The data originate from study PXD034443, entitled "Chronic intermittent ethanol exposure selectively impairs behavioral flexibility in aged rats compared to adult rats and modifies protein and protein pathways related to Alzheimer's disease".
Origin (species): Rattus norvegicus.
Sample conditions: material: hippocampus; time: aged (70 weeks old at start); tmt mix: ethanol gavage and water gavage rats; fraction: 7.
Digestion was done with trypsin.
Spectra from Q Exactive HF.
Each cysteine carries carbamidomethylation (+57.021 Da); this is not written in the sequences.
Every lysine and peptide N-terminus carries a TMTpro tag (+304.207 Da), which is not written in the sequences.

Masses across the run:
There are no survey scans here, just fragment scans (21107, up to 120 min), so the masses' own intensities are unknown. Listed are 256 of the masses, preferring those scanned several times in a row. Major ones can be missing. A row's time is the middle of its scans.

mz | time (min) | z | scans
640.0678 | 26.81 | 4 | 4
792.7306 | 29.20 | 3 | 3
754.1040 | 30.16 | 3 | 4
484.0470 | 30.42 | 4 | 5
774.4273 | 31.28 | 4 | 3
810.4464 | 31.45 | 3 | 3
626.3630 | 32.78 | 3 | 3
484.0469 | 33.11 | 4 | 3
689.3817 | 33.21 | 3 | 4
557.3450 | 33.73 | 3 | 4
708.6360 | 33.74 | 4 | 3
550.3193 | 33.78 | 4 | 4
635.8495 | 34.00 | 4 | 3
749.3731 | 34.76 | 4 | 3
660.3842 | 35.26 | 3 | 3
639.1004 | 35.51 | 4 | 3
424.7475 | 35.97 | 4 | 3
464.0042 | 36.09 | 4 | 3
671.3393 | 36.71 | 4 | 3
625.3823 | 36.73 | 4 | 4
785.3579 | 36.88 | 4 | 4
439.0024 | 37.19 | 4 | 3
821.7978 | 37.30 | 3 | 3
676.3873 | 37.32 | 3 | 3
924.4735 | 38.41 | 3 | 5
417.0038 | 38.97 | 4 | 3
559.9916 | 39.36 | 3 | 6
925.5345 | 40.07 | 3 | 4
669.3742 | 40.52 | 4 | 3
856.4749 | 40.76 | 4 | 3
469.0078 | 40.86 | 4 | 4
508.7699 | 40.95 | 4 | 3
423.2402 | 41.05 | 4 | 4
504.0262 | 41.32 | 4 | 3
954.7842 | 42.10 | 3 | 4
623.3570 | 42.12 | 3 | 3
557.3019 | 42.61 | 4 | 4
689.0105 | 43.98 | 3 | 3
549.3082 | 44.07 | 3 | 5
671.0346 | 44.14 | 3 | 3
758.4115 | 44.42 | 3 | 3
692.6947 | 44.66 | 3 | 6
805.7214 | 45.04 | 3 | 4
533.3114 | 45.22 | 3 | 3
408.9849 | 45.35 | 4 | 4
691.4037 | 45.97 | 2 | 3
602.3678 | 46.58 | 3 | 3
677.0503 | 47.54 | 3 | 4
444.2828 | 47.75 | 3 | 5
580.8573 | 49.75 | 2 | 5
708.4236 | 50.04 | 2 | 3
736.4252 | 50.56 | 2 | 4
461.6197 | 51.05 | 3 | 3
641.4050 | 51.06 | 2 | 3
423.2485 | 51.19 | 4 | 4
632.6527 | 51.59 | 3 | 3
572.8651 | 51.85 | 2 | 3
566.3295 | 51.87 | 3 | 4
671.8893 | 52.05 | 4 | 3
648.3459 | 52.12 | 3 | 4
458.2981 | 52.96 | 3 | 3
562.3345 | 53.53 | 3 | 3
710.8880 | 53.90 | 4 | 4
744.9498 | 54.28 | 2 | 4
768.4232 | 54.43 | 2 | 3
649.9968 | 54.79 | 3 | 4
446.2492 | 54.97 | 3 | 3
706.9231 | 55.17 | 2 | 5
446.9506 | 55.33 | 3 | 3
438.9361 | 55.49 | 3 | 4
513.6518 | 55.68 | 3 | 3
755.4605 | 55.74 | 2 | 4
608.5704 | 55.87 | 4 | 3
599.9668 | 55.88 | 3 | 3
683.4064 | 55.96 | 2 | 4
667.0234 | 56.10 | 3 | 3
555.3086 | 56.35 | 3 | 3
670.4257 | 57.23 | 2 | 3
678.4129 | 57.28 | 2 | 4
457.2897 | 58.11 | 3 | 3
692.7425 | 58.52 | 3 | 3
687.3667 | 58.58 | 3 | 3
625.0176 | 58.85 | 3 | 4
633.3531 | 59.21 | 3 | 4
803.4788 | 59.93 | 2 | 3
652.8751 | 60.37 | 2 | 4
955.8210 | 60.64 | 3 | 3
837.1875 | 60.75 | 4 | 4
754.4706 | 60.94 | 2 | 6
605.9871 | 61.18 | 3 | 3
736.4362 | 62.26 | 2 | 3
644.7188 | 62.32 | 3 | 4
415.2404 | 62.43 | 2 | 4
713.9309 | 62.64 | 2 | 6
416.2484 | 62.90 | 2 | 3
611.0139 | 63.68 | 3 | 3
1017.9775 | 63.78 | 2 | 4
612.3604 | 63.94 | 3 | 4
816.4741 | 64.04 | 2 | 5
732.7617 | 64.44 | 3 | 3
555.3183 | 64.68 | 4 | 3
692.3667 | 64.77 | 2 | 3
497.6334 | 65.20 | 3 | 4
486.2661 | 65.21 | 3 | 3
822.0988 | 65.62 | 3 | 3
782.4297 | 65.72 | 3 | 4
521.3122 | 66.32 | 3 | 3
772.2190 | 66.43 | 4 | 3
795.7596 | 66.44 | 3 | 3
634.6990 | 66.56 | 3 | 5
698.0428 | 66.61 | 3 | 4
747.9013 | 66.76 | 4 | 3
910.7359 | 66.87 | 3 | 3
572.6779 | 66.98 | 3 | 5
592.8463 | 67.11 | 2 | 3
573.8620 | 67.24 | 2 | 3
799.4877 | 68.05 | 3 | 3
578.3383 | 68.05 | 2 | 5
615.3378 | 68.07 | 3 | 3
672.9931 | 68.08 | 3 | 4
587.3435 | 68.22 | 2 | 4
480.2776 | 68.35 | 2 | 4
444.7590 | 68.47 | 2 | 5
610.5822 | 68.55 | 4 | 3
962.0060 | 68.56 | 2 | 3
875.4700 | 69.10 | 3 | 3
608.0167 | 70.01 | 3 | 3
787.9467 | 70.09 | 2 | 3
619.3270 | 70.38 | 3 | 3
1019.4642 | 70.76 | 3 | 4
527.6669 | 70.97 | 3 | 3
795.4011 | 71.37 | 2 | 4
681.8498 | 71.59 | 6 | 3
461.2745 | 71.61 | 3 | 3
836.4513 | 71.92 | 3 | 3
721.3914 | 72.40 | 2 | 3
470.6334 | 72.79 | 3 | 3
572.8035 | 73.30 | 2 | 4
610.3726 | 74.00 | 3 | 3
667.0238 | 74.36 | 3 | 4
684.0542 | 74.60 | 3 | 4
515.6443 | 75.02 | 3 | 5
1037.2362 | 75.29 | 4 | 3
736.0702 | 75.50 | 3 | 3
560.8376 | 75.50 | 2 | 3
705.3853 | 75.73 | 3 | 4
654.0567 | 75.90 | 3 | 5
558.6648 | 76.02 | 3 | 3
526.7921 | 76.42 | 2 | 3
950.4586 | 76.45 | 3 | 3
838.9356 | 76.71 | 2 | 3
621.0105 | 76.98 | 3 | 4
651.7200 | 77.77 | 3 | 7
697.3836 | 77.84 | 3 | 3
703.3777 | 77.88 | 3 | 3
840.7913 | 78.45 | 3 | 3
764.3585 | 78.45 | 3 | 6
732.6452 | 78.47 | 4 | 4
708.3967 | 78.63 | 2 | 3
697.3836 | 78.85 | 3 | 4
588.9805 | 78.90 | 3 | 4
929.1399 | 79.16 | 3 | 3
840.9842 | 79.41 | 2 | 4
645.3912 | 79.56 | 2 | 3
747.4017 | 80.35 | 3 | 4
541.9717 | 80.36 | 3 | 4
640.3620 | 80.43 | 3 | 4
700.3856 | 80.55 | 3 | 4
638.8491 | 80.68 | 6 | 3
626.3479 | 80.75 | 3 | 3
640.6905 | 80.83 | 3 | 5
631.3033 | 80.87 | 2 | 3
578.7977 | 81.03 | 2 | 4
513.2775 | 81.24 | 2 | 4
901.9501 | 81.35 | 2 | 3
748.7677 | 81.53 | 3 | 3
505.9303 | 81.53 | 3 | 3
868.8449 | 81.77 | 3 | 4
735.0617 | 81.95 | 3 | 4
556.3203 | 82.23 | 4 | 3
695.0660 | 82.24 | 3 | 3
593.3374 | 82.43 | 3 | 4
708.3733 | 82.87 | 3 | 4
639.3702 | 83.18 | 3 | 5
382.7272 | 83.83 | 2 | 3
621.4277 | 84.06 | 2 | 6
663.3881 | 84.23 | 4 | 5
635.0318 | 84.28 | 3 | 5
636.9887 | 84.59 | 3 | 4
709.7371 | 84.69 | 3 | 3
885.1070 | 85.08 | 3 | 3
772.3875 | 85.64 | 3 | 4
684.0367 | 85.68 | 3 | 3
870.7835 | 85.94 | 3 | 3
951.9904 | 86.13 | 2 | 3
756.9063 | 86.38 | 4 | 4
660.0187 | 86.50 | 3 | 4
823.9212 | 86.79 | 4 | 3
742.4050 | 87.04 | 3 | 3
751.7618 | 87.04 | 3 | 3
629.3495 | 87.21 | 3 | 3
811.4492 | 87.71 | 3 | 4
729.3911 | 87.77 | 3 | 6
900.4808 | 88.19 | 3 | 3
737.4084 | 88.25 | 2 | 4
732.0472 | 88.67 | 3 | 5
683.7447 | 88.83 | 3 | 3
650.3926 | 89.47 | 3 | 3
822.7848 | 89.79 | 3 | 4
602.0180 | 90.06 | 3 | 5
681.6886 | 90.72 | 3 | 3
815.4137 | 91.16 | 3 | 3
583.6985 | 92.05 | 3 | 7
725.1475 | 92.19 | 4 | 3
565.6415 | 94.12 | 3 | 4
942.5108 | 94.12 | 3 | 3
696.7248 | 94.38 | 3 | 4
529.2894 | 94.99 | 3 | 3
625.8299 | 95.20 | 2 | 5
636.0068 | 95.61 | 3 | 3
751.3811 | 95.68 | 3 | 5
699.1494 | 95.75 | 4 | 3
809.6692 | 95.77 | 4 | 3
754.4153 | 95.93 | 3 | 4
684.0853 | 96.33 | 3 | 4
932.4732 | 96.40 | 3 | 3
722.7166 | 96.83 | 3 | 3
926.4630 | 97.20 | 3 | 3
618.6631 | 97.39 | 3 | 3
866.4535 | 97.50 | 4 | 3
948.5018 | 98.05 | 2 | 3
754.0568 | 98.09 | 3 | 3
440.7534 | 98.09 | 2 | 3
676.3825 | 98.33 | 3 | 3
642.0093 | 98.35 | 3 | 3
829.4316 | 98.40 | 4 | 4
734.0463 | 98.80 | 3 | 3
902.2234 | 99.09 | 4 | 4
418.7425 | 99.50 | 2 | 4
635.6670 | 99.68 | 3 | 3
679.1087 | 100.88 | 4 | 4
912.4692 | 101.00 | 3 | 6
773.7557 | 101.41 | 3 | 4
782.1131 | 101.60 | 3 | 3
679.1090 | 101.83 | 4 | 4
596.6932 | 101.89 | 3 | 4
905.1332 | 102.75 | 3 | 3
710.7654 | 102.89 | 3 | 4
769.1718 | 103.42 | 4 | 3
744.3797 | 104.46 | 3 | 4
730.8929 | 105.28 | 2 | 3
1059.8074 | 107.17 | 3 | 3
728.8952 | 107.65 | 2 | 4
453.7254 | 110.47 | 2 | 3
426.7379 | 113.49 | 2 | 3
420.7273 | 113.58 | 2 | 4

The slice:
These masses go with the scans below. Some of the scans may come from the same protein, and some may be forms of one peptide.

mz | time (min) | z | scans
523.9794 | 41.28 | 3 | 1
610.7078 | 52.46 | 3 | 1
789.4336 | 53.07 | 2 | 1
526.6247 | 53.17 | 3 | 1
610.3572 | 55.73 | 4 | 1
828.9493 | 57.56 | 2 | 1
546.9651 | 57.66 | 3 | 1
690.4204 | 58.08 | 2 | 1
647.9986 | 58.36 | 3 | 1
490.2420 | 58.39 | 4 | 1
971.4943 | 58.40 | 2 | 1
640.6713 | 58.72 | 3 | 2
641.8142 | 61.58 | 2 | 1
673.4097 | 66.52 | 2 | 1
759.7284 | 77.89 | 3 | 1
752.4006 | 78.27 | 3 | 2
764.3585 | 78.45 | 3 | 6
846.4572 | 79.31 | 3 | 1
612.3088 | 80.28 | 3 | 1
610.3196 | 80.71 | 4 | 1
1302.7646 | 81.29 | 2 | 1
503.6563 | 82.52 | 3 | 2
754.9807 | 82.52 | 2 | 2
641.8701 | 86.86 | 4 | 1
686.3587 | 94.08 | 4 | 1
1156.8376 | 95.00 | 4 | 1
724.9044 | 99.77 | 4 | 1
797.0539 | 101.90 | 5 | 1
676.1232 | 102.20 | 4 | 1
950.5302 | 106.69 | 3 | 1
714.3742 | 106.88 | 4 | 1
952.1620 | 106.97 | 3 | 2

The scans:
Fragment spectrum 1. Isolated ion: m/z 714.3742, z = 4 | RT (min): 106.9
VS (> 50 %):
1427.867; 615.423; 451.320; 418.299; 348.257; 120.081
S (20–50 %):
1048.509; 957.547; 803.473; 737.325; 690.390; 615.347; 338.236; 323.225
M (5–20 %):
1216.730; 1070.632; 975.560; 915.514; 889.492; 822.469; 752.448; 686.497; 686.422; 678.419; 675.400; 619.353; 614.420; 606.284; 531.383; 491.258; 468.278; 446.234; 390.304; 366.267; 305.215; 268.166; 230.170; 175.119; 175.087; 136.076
Top hit: WQALATLLEAFGNSPTIMN[+0.9840]GSATR (prob. 0.90)
Annotation:
  175.12 y1
  491.26 y5
  606.28 y6
  737.33 y7
  1048.51 y10
  619.35 b2
  690.39 b3
  803.47 b4
  975.56 b6
  957.55 b6-H2O
  1070.63 b7-H2O
  120.08 imm F
  305.22 intact tag

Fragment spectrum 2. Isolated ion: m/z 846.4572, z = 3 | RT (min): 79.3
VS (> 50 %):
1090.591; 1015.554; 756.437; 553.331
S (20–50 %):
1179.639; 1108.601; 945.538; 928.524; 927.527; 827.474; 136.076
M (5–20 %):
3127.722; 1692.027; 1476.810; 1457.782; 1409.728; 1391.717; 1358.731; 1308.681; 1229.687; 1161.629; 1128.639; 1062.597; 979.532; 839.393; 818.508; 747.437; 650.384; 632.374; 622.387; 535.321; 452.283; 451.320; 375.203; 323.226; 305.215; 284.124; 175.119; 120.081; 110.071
Top hit: FTPPPTYAETLSTAPVASQVR (prob. 0.99)
Annotation:
  175.12 y1
  756.44 y7
  827.47 y8
  928.52 y9
  1015.55 y10
  1128.64 y11
  1229.69 y12
  1358.73 y13
  452.28 b1
  553.33 b2
  650.38 b3
  747.44 b4
  945.54 b6
  1108.60 b7
  1179.64 b8
  1308.68 b9
  1409.73 b10
  535.32 b2-H2O
  632.37 b3-H2O
  927.53 b6-H2O
  1090.59 b7-H2O
  1161.63 b8-H2O
  1391.72 b10-H2O
  622.39 a3
  120.08 imm F
  136.08 imm Y
  305.22 intact tag

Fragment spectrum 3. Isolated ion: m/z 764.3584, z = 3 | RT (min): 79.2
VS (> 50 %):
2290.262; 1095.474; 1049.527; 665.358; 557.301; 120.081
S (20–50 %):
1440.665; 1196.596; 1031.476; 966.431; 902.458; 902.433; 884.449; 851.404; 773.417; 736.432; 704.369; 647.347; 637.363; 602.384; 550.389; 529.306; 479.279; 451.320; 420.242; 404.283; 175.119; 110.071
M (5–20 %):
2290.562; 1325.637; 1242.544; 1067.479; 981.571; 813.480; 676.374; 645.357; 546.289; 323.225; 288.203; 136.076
Top hit: DHFM[+15.9949]DEFFEQVEEIR (prob. 0.99)
Annotation:
  175.12 y1
  288.20 y2
  546.29 y4
  645.36 y5
  773.42 y6
  902.46 y7
  1049.53 y8
  1196.60 y9
  1325.64 y10
  1440.67 y11
  420.24 b1
  557.30 b2
  704.37 b3
  851.40 b4
  966.43 b5
  1095.47 b6
  1242.54 b7
  884.45 y7-H2O
  902.43 b5-CH4SO
  1031.48 b6-CH4SO
  529.31 a2
  676.37 a3
  1067.48 a6
  110.07 imm H
  120.08 imm F

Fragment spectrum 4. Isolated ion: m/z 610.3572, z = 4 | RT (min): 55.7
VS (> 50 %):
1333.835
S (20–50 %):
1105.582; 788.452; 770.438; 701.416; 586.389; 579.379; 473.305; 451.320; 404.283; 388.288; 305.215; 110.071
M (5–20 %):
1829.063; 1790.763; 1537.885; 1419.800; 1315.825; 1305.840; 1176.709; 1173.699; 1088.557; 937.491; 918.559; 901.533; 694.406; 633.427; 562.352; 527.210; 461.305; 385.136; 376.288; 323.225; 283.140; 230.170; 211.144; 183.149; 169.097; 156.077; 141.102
Top hit: PALDSLKPANEDQK (prob. 0.99)
Annotation:
  451.32 y1
  579.38 y2
  694.41 y3
  937.49 y5
  1105.58 y7
  1537.89 y8
  473.31 b2
  586.39 b3
  701.42 b4
  788.45 b5
  901.53 b6
  1333.84 b7
  562.35 y2-NH3
  1088.56 y7-NH3
  770.44 b5-H2O
  1315.83 b7-H2O
  1305.84 a7
  141.10 internal PA-CO
  169.10 internal PA
  283.14 internal PAN
  527.21 internal PANED
  633.43 internal SLK
  305.22 intact tag

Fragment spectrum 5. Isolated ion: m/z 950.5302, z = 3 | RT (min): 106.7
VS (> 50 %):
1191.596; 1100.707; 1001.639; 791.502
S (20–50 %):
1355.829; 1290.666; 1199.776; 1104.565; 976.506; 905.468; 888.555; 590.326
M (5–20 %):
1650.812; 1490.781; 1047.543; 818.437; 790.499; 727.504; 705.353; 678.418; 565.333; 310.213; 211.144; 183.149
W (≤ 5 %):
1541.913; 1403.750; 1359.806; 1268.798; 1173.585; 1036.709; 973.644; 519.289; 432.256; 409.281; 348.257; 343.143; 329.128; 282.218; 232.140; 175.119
Top hit: M[+15.9949]IILPLVVCSLVSGAASLDASSLGR (prob. 0.99)
Annotation:
  175.12 y1
  232.14 y2
  432.26 y4
  519.29 y5
  590.33 y6
  705.35 y7
  818.44 y8
  905.47 y9
  976.51 y10
  1047.54 y11
  1104.57 y12
  1191.60 y13
  1290.67 y14
  1403.75 y15
  1490.78 y16
  1650.81 y17
  565.33 b2
  678.42 b3
  791.50 b4
  888.56 b5
  1001.64 b6
  1100.71 b7
  1199.78 b8
  1359.81 b9
  1173.59 y13-H2O
  727.50 b4-CH4SO
  1036.71 b7-CH4SO
  1541.91 b11-H2O
  973.64 a6
  183.15 internal LP-CO
  211.14 internal LP
  310.21 internal PLV
  409.28 internal PLVV

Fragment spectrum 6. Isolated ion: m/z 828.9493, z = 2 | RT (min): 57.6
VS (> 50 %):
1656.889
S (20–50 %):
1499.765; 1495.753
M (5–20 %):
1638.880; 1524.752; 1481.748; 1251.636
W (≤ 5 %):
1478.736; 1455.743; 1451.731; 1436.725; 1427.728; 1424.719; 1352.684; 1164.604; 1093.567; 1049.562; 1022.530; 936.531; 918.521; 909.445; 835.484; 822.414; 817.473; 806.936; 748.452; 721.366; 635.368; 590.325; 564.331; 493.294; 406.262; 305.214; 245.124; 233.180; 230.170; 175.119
Top hit: TSAALSTMGSAISR (prob. 0.99)
Annotation:
  175.12 y1
  590.33 y6
  721.37 y7
  822.41 y8
  909.45 y9
  1022.53 y10
  1093.57 y11
  1164.60 y12
  1251.64 y13
  406.26 b1
  493.29 b2
  564.33 b3
  635.37 b4
  748.45 b5
  835.48 b6
  936.53 b7
  245.12 y2-NH3
  817.47 b6-H2O
  918.52 b7-H2O
  1049.56 b8-H2O
  1656.89 precursor
  305.21 intact tag

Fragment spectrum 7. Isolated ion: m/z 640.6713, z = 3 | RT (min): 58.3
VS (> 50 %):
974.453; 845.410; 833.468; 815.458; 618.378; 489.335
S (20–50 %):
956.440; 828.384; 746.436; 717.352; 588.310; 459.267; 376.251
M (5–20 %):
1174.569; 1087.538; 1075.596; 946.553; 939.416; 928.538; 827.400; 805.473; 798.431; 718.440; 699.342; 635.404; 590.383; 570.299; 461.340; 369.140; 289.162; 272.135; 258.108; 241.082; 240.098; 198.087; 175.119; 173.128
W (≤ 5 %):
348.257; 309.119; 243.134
Top hit: AIEQSIEQEEGLNR (prob. 0.99)
Annotation:
  175.12 y1
  289.16 y2
  459.27 y4
  588.31 y5
  717.35 y6
  845.41 y7
  974.45 y8
  1087.54 y9
  1174.57 y10
  376.25 b1
  489.34 b2
  618.38 b3
  746.44 b4
  833.47 b5
  946.55 b6
  1075.60 b7
  272.14 y2-NH3
  570.30 y5-H2O
  699.34 y6-H2O
  827.40 y7-H2O
  828.38 y7-NH3
  956.44 y8-H2O
  815.46 b5-H2O
  928.54 b6-H2O
  348.26 a1
  461.34 a2
  590.38 a3
  718.44 a4
  805.47 a5
  240.10 internal EQ-H2O
  243.13 internal IE
  258.11 internal EQ

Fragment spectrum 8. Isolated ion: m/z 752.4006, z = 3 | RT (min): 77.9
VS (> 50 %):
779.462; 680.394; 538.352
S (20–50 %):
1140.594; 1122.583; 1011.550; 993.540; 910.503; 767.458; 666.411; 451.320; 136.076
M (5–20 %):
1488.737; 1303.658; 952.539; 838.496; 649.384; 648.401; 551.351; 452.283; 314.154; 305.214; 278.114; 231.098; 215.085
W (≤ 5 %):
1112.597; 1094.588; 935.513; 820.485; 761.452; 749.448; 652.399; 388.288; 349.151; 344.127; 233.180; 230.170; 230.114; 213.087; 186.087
Top hit: FVEVMTEYNATQSK (prob. 0.99)
Annotation:
  451.32 y1
  538.35 y2
  666.41 y3
  767.46 y4
  838.50 y5
  952.54 y6
  452.28 b1
  551.35 b2
  680.39 b3
  779.46 b4
  910.50 b5
  1011.55 b6
  1140.59 b7
  1303.66 b8
  1488.74 b10
  648.40 y3-H2O
  649.38 y3-NH3
  749.45 y4-H2O
  820.49 y5-H2O
  935.51 y6-NH3
  761.45 b4-H2O
  993.54 b6-H2O
  1122.58 b7-H2O
  652.40 a3
  1112.60 a7
  186.09 internal NA
  213.09 internal TE-H2O
  230.11 internal TQ
  231.10 internal TE
  278.11 internal YN
  349.15 internal YNA
  136.08 imm Y
  305.21 intact tag

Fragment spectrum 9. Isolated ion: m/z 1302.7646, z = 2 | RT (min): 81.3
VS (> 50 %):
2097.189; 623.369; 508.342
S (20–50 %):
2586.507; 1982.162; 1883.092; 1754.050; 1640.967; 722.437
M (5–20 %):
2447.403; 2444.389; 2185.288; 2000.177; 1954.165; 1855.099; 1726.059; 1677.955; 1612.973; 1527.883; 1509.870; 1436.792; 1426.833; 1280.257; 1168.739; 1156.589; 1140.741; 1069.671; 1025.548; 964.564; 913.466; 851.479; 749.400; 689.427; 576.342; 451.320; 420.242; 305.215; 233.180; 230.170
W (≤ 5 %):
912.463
Top hit: DRLPLAVVGSNTIIEVN[+0.9840]GK (prob. 0.99)
Annotation:
  451.32 y1
  508.34 y2
  623.37 y3
  722.44 y4
  851.48 y5
  964.56 y6
  1436.79 y11
  2185.29 y18
  420.24 b1
  576.34 b2
  689.43 b3
  1069.67 b7
  1168.74 b8
  1426.83 b11
  1527.88 b12
  1640.97 b13
  1754.05 b14
  1883.09 b15
  1982.16 b16
  2097.19 b17
  1509.87 b12-H2O
  1140.74 a8
  1612.97 a13
  1726.06 a14
  1855.10 a15
  1954.17 a16
  305.22 intact tag

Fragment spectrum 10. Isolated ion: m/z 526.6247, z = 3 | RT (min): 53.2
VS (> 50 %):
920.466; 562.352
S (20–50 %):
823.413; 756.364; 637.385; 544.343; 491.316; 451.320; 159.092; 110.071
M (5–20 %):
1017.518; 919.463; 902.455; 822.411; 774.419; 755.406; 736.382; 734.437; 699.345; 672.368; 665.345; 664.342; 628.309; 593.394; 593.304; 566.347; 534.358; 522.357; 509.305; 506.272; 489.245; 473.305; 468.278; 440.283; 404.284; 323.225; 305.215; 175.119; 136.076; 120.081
Top hit: VSAPPSAASPFSR (prob. 0.99)
Annotation:
  175.12 y1
  506.27 y4
  593.30 y5
  664.34 y6
  822.41 y8
  919.46 y9
  404.28 b1
  491.32 b2
  562.35 b3
  489.25 y4-NH3
  473.31 b2-H2O
  544.34 b3-H2O
  534.36 a3
  120.08 imm F
  305.22 intact tag

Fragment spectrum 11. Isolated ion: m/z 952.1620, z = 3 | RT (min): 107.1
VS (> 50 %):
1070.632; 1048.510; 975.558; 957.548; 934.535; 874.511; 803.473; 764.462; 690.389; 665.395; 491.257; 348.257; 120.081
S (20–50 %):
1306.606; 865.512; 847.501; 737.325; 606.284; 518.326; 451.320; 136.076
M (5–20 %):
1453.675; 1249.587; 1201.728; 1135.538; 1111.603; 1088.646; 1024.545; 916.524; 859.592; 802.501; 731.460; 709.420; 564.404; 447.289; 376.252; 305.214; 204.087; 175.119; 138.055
Same neutral mass as scan 1, in a different charge state and at about the same time. Recurring here: scan 1's b3, b4, b6, y1, y5, y6, y7 and y10.
Top hit: WQALATLLEAFGNSPTIMN[+0.9840]GSATR (prob. 0.99)
Annotation:
  175.12 y1
  491.26 y5
  606.28 y6
  737.33 y7
  1048.51 y10
  1135.54 y11
  1249.59 y12
  1306.61 y13
  1453.68 y14
  690.39 b3
  803.47 b4
  874.51 b5
  975.56 b6
  1088.65 b7
  1201.73 b8
  957.55 b6-H2O
  1070.63 b7-H2O
  120.08 imm F
  305.21 intact tag

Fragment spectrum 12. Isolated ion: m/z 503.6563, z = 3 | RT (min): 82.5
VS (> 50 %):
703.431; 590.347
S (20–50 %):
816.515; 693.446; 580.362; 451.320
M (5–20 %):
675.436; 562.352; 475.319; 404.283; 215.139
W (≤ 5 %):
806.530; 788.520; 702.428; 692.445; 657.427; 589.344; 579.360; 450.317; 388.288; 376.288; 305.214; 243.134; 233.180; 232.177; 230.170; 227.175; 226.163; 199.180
Top hit: VADLILEK (prob. 0.99)
Annotation:
  451.32 y1
  226.16 y1^2
  580.36 y2
  693.45 y3
  806.53 y4
  404.28 b1
  475.32 b2
  590.35 b3
  703.43 b4
  816.52 b5
  675.44 y3-H2O
  788.52 y4-H2O
  376.29 a1
  562.35 a3
  199.18 internal LI-CO
  215.14 internal LE-CO
  227.18 internal LI
  243.13 internal LE
  305.21 intact tag

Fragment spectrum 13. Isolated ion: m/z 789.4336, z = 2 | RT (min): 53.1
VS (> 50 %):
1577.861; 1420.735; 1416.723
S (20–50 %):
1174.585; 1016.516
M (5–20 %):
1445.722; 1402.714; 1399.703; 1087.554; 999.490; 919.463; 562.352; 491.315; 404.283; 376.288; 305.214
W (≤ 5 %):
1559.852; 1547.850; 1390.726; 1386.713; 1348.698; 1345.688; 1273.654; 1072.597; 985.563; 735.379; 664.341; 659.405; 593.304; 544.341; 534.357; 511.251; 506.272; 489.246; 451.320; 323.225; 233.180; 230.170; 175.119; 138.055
The same neutral mass as scan 10, at another charge and at about the same time. Shared peaks include scan 10's b1, b2, b3, y1, y4, y5, y6 and y9.
Top hit: VSAPPSAASPFSR (prob. 0.99)
Annotation:
  175.12 y1
  506.27 y4
  593.30 y5
  664.34 y6
  735.38 y7
  919.46 y9
  1016.52 y10
  1087.55 y11
  1174.59 y12
  404.28 b1
  491.32 b2
  562.35 b3
  659.41 b4
  985.56 b8
  1072.60 b9
  489.25 y4-NH3
  999.49 y10-NH3
  544.34 b3-H2O
  376.29 a1
  534.36 a3
  1577.86 precursor
  511.25 internal PPSAAS
  305.21 intact tag

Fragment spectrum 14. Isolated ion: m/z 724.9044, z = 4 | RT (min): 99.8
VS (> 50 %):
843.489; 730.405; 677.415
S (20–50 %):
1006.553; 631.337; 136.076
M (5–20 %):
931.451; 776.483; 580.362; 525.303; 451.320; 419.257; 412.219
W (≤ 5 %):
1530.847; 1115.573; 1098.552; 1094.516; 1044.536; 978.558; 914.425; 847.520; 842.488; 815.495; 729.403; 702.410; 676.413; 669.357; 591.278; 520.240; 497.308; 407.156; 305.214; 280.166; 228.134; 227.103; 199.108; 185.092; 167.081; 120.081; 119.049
Top hit: NPDVLYPSLNIGSFDLAVPEK (prob. 0.99)
Annotation:
  451.32 y1
  580.36 y2
  677.42 y3
  776.48 y4
  847.52 y5
  419.26 b1
  631.34 b3
  730.41 b4
  843.49 b5
  1006.55 b6
  1530.85 b11
  702.41 a4
  815.50 a5
  978.56 a6
  167.08 internal PS-H2O
  185.09 internal PS
  199.11 internal PE-CO
  227.10 internal PE
  228.13 internal LN
  407.16 internal GSFD
  412.22 internal PSLN
  525.30 internal PSLNI
  120.08 imm F
  136.08 imm Y
  305.21 intact tag

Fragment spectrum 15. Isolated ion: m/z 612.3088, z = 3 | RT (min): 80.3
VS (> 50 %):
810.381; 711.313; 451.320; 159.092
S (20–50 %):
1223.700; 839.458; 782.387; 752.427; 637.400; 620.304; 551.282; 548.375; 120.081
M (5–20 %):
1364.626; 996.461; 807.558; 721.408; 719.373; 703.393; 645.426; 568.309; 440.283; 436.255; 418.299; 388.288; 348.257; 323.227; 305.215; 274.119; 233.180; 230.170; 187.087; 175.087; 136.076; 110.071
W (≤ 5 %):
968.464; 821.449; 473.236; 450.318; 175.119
Top hit: MDCVWSN[+0.9840]WK (prob. 0.99)
Annotation:
  451.32 y1
  637.40 y2
  752.43 y3
  839.46 y4
  436.26 b1
  551.28 b2
  711.31 b3
  810.38 b4
  996.46 b5
  821.45 y4-H2O
  782.39 a4
  968.46 a5
  274.12 internal WS
  159.09 imm W
  305.22 intact tag

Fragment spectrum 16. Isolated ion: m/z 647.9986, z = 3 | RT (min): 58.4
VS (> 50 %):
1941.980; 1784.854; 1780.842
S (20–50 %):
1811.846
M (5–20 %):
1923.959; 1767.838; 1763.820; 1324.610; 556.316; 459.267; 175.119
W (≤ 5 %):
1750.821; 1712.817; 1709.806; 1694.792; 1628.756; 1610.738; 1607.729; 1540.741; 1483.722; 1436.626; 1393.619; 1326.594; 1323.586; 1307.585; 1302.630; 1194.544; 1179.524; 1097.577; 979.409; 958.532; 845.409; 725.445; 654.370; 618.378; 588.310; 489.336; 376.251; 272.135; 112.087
Relative to scan 7, the neutral mass is about 21.98 Da heavier. The peaks in common include scan 7's b1, b2, b3, y1, y4, y5 and y7. Moved by the same mass: scan 7's b7 to 1097.58.
Top hit: AIEQSIEQEEGLNR + a sodium ion in place of a proton (+21.982 Da) (site open) (prob. 0.90)
Annotation:
  175.12 y1
  459.27 y4
  588.31 y5
  845.41 y7
  1324.61 y11
  376.25 b1
  489.34 b2
  618.38 b3
  1097.58 b7
  1483.72 b10
  1540.74 b11
  272.14 y2-NH3
  979.41 y8-NH3
  1179.52 y10-NH3
  1307.59 y11-NH3
  1436.63 y12-NH3
  1941.98 precursor
  112.09 imm R-NH3

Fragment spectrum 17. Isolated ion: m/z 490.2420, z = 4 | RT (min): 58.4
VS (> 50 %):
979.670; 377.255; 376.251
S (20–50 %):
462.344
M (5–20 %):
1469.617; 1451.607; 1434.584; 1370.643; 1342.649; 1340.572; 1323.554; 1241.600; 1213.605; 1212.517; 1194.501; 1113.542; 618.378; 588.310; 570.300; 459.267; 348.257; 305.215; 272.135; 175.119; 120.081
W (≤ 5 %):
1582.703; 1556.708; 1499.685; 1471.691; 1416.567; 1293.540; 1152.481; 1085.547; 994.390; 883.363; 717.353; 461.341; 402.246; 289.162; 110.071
Relative to scan 7, the neutral mass is about 37.95 Da heavier. The peaks in common include scan 7's b1, b3, y1, y2, y4, y5 and y6. Moved by the same mass: scan 7's b7 to 1113.54, y10 to 1212.52.
Top hit: AIEQSIEQEEGLNR with a calcium ion in place of two protons (+37.947 Da) (unlocalised) (prob. 0.90)
Annotation:
  175.12 y1
  289.16 y2
  402.25 y3
  459.27 y4
  588.31 y5
  717.35 y6
  1212.52 y10
  1340.57 y11
  1469.62 y12
  1582.70 y13
  376.25 b1
  618.38 b3
  1113.54 b7
  1241.60 b8
  1370.64 b9
  1499.69 b10
  1556.71 b11
  272.14 y2-NH3
  570.30 y5-H2O
  994.39 y8-H2O
  1194.50 y10-H2O
  1323.55 y11-NH3
  1451.61 y12-H2O
  348.26 a1
  461.34 a2
  1085.55 a7
  1213.61 a8
  1342.65 a9
  1471.69 a10
  305.22 intact tag

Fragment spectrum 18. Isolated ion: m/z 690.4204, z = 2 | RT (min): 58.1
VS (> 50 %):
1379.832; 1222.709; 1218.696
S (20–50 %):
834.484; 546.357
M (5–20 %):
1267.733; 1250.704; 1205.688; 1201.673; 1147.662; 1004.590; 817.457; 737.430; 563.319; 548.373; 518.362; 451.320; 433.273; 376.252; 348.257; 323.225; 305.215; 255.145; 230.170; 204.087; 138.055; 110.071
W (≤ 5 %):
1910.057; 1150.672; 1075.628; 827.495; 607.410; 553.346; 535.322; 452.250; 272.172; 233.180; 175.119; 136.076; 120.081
Top hit: AGLPPSPALPR (prob. 0.99)
Annotation:
  175.12 y1
  272.17 y2
  553.35 y5
  737.43 y7
  834.48 y8
  1004.59 y10
  376.25 b1
  433.27 b2
  546.36 b3
  827.50 b6
  255.15 y2-NH3
  817.46 y8-NH3
  348.26 a1
  518.36 a3
  1379.83 precursor
  563.32 internal PPSPAL
  305.22 intact tag

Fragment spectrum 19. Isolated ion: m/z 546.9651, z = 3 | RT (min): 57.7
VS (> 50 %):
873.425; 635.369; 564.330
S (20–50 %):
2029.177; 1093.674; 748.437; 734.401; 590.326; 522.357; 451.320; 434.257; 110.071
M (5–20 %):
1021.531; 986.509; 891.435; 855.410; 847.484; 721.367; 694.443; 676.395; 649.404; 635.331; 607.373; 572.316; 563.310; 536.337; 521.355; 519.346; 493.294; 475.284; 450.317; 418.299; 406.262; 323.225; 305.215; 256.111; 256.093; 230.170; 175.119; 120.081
Against scan 6, this peptide measures about 18.01 Da lighter. Shared peaks include that scan's b1, b2, b3, b4, y1, y6 and y7. Shifted by that mass: scan 6's y9 to 891.44.
Top hit: TSAALST[-18.0106]MGSAISR (prob. 0.55); alternatively TSAALS[-18.0106]TMGSAISR (prob. 0.35)
Annotation for the leading candidate:
  175.12 y1
  590.33 y6
  721.37 y7
  891.44 y9
  406.26 b1
  493.29 b2
  564.33 b3
  635.37 b4
  572.32 y6-H2O
  873.43 y9-H2O
  986.51 y10-H2O
  475.28 b2-H2O
  536.34 a3
  607.37 a4
  305.22 intact tag

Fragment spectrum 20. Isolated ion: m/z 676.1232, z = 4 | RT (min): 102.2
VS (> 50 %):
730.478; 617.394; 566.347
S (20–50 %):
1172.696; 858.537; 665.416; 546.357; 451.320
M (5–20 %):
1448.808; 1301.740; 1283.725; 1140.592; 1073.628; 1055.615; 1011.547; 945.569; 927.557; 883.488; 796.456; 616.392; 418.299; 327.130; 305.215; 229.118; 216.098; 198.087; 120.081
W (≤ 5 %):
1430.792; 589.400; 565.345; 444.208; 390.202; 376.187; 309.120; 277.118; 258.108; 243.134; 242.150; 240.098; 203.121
Top hit: LQALQSQVEFLEQSMVDK (prob. 0.99)
Annotation:
  451.32 y1
  566.35 y2
  665.42 y3
  796.46 y4
  883.49 y5
  1011.55 y6
  1140.59 y7
  418.30 b1
  546.36 b2
  617.39 b3
  730.48 b4
  858.54 b5
  945.57 b6
  1073.63 b7
  1172.70 b8
  1301.74 b9
  1448.81 b10
  927.56 b6-H2O
  1055.62 b7-H2O
  1283.73 b9-H2O
  1430.79 b10-H2O
  589.40 a3
  198.09 internal QS-H2O
  216.10 internal QS
  229.12 internal VE
  240.10 internal EQ-H2O
  242.15 internal LQ
  243.13 internal LE
  258.11 internal EQ
  277.12 internal EF
  376.19 internal VEF
  390.20 internal EFL
  444.21 internal SQVE
  120.08 imm F
  305.22 intact tag

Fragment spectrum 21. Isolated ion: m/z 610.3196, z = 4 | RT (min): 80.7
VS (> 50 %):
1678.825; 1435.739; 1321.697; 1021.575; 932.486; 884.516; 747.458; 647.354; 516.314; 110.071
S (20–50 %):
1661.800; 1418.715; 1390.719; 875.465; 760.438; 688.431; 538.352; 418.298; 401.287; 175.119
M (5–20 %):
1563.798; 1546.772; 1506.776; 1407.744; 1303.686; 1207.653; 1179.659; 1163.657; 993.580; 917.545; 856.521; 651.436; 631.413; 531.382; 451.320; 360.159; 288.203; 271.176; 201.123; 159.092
Top hit: LITDHHWNNAGDLMDLIR (prob. 0.99)
Annotation:
  175.12 y1
  288.20 y2
  401.29 y3
  516.31 y4
  647.35 y5
  760.44 y6
  875.47 y7
  932.49 y8
  418.30 b1
  531.38 b2
  747.46 b4
  884.52 b5
  1021.58 b6
  1207.65 b7
  1321.70 b8
  1435.74 b9
  1506.78 b10
  1563.80 b11
  1678.83 b12
  271.18 y2-NH3
  1303.69 b8-H2O
  1418.72 b9-NH3
  1546.77 b11-NH3
  1661.80 b12-NH3
  856.52 a5
  993.58 a6
  1179.66 a7
  1407.74 a9
  360.16 internal DLM
  110.07 imm H
  159.09 imm W

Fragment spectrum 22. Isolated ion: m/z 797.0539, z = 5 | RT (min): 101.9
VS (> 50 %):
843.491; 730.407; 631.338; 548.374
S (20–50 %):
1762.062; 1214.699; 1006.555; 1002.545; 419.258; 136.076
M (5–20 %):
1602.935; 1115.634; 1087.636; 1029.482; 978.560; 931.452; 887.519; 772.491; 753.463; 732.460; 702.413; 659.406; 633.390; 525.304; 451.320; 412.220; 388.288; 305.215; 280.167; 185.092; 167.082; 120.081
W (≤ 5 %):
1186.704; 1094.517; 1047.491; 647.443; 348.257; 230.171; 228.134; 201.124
Relative to scan 14, the neutral mass is about 1084.64 Da heavier. The peaks in common include that scan's b1, b3, b4, b5, b6 and y1. Shifted by that mass: scan 14's y3 to 1762.06 (y10 here).
Top hit: NPDVLYPSLNIGSFDLAVPEKIDDLVPK (prob. 0.90)
Annotation:
  451.32 y1
  548.37 y2
  647.44 y3
  1762.06 y10
  419.26 b1
  631.34 b3
  730.41 b4
  843.49 b5
  1006.56 b6
  702.41 a4
  978.56 a6
  167.08 internal PS-H2O
  185.09 internal PS
  201.12 internal SL
  228.13 internal LN
  412.22 internal PSLN
  525.30 internal PSLNI
  659.41 internal PEK
  772.49 internal PEKI
  887.52 internal PEKID
  1002.55 internal PEKIDD
  120.08 imm F
  136.08 imm Y
  305.22 intact tag

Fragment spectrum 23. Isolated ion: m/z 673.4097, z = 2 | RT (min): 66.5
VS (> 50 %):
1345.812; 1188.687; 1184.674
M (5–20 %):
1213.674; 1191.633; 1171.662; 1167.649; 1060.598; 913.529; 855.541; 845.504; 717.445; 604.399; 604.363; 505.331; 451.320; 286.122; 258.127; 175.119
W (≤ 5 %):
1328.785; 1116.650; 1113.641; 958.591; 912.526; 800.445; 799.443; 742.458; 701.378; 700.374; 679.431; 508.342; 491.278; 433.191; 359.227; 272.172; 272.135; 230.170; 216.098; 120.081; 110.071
Top hit: GEILQIVNR (prob. 0.90)
Annotation:
  175.12 y1
  742.46 y6
  855.54 y7
  491.28 b2
  604.36 b3
  717.45 b4
  845.50 b5
  958.59 b6
  272.14 y2-NH3
  1345.81 precursor

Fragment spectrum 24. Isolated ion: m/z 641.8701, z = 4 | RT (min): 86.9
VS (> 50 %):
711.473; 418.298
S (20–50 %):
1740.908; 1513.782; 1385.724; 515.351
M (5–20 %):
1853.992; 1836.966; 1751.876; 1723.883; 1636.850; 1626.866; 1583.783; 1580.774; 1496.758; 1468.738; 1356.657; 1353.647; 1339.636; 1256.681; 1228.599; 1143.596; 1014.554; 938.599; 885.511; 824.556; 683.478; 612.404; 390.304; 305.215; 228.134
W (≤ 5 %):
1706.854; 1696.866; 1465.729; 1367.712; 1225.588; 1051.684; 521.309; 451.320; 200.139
Top hit: LPPVLNLQELEEYRDK (prob. 0.99)
Annotation:
  451.32 y1
  885.51 y4
  1014.55 y5
  1143.60 y6
  1256.68 y7
  1385.72 y8
  1513.78 y9
  1626.87 y10
  1740.91 y11
  1853.99 y12
  418.30 b1
  515.35 b2
  612.40 b3
  711.47 b4
  824.56 b5
  938.60 b6
  1051.68 b7
  1367.71 y8-H2O
  1496.76 y9-NH3
  1723.88 y11-NH3
  1836.97 y12-NH3
  390.30 a1
  683.48 a4
  200.14 internal LN-CO
  228.13 internal LN
  521.31 internal PPVLN
  305.22 intact tag

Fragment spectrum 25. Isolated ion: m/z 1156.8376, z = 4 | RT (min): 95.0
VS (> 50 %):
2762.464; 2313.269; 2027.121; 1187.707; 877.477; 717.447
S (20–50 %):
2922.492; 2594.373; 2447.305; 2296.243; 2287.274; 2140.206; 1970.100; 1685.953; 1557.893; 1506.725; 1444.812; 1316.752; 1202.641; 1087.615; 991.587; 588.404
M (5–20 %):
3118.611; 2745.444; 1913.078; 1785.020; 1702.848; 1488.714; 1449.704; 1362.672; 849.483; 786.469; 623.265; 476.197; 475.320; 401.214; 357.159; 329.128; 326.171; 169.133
Top hit: GLLECPLDCSGPVCPAFCFIGGGAVQLQEPVGTKPER (prob. 0.99)
Annotation:
  401.21 y3
  991.59 y6
  1187.71 y8
  1316.75 y9
  1444.81 y10
  1557.89 y11
  1685.95 y12
  1785.02 y13
  1913.08 y15
  1970.10 y16
  2027.12 y17
  2140.21 y18
  2287.27 y19
  2447.31 y20
  2594.37 y21
  2762.46 y23
  2922.49 y24
  3118.61 y26
  475.32 b2
  588.40 b3
  717.45 b4
  877.48 b5
  1087.62 b7
  1202.64 b8
  1362.67 b9
  1449.70 b10
  1506.73 b11
  1702.85 b13
  2745.44 y23-NH3
  1488.71 b11-H2O
  849.48 a5
  326.17 internal PLD
  329.13 internal CPA
  357.16 internal PVC
  476.20 internal CPAF
  623.27 internal PAFCF

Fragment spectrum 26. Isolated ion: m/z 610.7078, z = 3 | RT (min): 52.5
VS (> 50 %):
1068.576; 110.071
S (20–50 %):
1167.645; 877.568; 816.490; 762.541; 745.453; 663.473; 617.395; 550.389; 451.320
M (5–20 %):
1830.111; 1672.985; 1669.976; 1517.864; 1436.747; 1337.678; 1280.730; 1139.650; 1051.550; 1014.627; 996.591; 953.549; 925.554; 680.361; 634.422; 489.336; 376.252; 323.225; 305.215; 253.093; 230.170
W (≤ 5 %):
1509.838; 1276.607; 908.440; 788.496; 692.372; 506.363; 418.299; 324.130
Top hit: ALQQAHDVLVK (prob. 0.99)
Annotation:
  451.32 y1
  550.39 y2
  663.47 y3
  762.54 y4
  877.57 y5
  1014.63 y6
  376.25 b1
  489.34 b2
  617.40 b3
  745.45 b4
  816.49 b5
  953.55 b6
  1068.58 b7
  1167.65 b8
  1280.73 b9
  1051.55 b7-NH3
  788.50 a5
  925.55 a6
  1139.65 a8
  1830.11 precursor
  253.09 internal HD
  324.13 internal AHD
  110.07 imm H
  305.22 intact tag

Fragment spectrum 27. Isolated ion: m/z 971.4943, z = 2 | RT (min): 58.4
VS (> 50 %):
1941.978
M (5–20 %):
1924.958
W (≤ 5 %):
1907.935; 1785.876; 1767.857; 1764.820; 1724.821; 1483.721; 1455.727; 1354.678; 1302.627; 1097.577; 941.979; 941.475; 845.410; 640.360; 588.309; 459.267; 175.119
Top hit: AIEQSIEQEEGLNR and a sodium ion in place of a proton (+21.982 Da), position not fixed by the fragments (prob. 0.40)
Annotation:
  175.12 y1
  459.27 y4
  588.31 y5
  845.41 y7
  1302.63 y11
  640.36 b3
  1097.58 b7
  1354.68 b9
  1483.72 b10
  1767.86 b13
  1455.73 a10
  1941.98 precursor

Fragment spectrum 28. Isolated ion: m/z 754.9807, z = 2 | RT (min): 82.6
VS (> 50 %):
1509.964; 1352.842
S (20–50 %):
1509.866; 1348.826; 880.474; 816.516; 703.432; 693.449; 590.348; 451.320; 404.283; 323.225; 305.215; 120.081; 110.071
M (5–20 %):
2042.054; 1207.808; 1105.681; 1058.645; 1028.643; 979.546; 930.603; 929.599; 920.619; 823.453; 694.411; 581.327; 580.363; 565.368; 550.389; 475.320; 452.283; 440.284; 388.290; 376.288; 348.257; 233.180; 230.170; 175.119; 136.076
Same neutral mass as scan 12, at another charge and at about the same time. The peaks in common include that scan's b1, b2, b3, b4, b5, y1, y2 and y3.
Top hit: VADLILEK (prob. 0.99)
Annotation:
  451.32 y1
  580.36 y2
  693.45 y3
  1105.68 y7
  404.28 b1
  475.32 b2
  590.35 b3
  703.43 b4
  816.52 b5
  929.60 b6
  1058.65 b7
  376.29 a1
  305.22 intact tag

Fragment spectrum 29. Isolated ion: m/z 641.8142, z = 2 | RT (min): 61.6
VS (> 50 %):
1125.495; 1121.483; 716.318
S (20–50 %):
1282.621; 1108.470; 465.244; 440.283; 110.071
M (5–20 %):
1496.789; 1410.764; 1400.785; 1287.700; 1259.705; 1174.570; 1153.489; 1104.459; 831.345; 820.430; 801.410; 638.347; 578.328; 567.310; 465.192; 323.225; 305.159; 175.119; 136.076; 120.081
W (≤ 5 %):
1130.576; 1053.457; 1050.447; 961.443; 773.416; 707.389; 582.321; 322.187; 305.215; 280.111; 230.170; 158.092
Top hit: FDAYCFR (prob. 0.99)
Annotation:
  175.12 y1
  322.19 y2
  716.32 y5
  831.35 y6
  567.31 b2
  638.35 b3
  801.41 b4
  961.44 b5
  158.09 y1-NH3
  305.16 y2-NH3
  465.19 y3-NH3
  773.42 a4
  1282.62 precursor
  120.08 imm F
  136.08 imm Y
  305.22 intact tag

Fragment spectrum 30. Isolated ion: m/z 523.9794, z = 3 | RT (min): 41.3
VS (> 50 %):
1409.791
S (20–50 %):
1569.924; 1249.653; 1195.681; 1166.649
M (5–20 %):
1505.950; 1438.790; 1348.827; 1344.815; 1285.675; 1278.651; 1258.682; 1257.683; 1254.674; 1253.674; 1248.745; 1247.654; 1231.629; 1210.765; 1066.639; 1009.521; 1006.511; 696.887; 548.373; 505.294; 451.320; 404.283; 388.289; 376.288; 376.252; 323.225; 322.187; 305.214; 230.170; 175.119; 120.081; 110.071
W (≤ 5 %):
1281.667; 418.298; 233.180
Top hit: VPGKEEFR (prob. 0.90)
Annotation:
  175.12 y1
  322.19 y2
  1166.65 y7
  404.28 b1
  1248.75 b6
  376.29 a1
  1569.92 precursor
  120.08 imm F
  305.21 intact tag

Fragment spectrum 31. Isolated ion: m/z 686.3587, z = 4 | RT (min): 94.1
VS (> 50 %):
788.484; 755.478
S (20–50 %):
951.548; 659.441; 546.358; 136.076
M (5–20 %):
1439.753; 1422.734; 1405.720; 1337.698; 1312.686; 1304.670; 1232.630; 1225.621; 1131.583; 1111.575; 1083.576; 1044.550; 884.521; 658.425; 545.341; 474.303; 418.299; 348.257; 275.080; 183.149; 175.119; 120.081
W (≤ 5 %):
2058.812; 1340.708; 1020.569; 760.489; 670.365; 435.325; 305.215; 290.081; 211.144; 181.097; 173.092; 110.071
Top hit: LQLEYCNLTATSCEPLASVLR (prob. 0.99)
Annotation:
  175.12 y1
  474.30 y4
  545.34 y5
  658.43 y6
  755.48 y7
  884.52 y8
  1044.55 y9
  1131.58 y10
  1232.63 y11
  418.30 b1
  546.36 b2
  659.44 b3
  788.48 b4
  951.55 b5
  1111.58 b6
  1225.62 b7
  1439.75 b9
  1422.73 b9-NH3
  760.49 a4
  1083.58 a6
  173.09 internal TA
  183.15 internal PL-CO
  211.14 internal PL
  275.08 internal CN
  290.08 internal CE
  136.08 imm Y
  305.22 intact tag

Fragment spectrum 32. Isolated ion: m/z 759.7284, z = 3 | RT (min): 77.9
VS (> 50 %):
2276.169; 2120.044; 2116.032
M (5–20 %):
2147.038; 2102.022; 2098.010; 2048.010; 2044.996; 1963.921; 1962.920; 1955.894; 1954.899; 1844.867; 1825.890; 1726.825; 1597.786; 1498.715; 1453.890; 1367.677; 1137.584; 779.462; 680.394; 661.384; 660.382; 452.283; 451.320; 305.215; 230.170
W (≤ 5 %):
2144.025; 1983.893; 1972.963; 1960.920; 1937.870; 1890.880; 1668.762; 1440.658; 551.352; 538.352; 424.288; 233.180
Top hit: FVEVMTEYNATQSK + a sodium ion in place of a proton (+21.982 Da) (site open) (prob. 0.40)
Annotation:
  451.32 y1
  538.35 y2
  1367.68 y9
  1498.72 y10
  1597.79 y11
  1726.83 y12
  1825.89 y13
  452.28 b1
  551.35 b2
  680.39 b3
  779.46 b4
  424.29 a1
  305.22 intact tag

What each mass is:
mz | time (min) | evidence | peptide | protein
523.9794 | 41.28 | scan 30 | VPGKEEFR | Vps50
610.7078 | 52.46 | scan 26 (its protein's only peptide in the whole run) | ALQQAHDVLVK | Dennd4c (rests on one peptide)
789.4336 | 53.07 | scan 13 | VSAPPSAASPFSR | Synpo
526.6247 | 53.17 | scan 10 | VSAPPSAASPFSR | Synpo
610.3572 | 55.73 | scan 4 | PALDSLKPANEDQK | Hspd1
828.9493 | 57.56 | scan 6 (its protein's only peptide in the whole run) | TSAALSTMGSAISR | Tpd52l2 (rests on one peptide)
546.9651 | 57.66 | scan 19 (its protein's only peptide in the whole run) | TSAALST[-18.0106]MGSAISR (site uncertain) | Tpd52l2 (rests on one peptide)
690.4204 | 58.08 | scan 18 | AGLPPSPALPR | Synpo
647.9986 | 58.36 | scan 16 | AIEQSIEQEEGLNR with a sodium ion in place of a proton (+21.982 Da) (unlocalised) | Stx1b
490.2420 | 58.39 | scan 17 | AIEQSIEQEEGLNR and a calcium ion in place of two protons (+37.947 Da), position not fixed by the fragments | Stx1b
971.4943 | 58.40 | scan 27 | AIEQSIEQEEGLNR with a sodium ion in place of a proton (+21.982 Da) (unlocalised) (only a guess) | Stx1b, if the peptide is right
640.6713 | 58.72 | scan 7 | AIEQSIEQEEGLNR | Stx1b
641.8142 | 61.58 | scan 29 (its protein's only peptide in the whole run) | FDAYCFR | Ncan (rests on one peptide)
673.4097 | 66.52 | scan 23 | GEILQIVNR | Pals2
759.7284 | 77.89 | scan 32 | FVEVMTEYNATQSK and a sodium ion in place of a proton (+21.982 Da), position not fixed by the fragments (only a guess) | Stx1b, if the peptide is right
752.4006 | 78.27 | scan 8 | FVEVMTEYNATQSK | Stx1b
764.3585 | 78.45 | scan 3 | DHFM[+15.9949]DEFFEQVEEIR | Stx1b
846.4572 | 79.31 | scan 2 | FTPPPTYAETLSTAPVASQVR | Synpo
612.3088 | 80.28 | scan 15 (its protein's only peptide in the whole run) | MDCVWSN[+0.9840]WK | Rtn1 (rests on one peptide)
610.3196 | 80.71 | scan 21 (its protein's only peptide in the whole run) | LITDHHWNNAGDLMDLIR | Eif2b2 (rests on one peptide)
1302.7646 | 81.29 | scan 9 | DRLPLAVVGSNTIIEVN[+0.9840]GK | Septin7
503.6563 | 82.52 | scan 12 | VADLILEK | Vps50
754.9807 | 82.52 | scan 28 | VADLILEK | Vps50
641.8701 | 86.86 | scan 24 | LPPVLNLQELEEYRDK | Vps50
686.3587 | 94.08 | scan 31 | LQLEYCNLTATSCEPLASVLR | Rnh1
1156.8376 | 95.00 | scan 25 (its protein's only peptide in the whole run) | GLLECPLDCSGPVCPAFCFIGGGAVQLQEPVGTKPER | Trim46 (rests on one peptide)
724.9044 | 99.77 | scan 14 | NPDVLYPSLNIGSFDLAVPEK | Alg2
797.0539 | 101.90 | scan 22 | NPDVLYPSLNIGSFDLAVPEKIDDLVPK | Alg2
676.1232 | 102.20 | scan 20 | LQALQSQVEFLEQSMVDK | Myo18a
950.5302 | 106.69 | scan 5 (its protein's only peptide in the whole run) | M[+15.9949]IILPLVVCSLVSGAASLDASSLGR | Slc1a4 (rests on one peptide)
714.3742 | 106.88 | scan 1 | WQALATLLEAFGNSPTIMN[+0.9840]GSATR | Myo18a
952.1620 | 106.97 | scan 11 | WQALATLLEAFGNSPTIMN[+0.9840]GSATR | Myo18a

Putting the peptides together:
- Scans 1, 11 and 20: 2 peptides of Unconventional myosin-XVIIIa (Myo18a, D3ZFD0). These scans cover residues 532-555 and 1787-1804 of its 2044 residues.
- Scans 2, 10, 13 and 18: 3 peptides of Synaptopodin (Synpo, Q9Z327). These scans cover residues 393-405, 548-568 and 851-861 of its 931 residues.
- Scans 3, 7, 8, 16 and 17: 3 peptides of Syntaxin-1B (Stx1b, P61265). These scans cover residues 26-40, 94-107 and 126-139 of its 288 residues. Scans 27 and 32 may belong here too.
- Scans 12, 24, 28 and 30: 3 peptides of Syndetin (Vps50, F1LSG8). These scans cover residues 31-38, 77-92 and 104-111 of its 964 residues.
- Scans 14 and 22: 2 peptides of Alpha-1,3/1,6-mannosyltransferase ALG2 (Alg2, A6KJG8). These scans cover residues 195-222 of its 415 residues.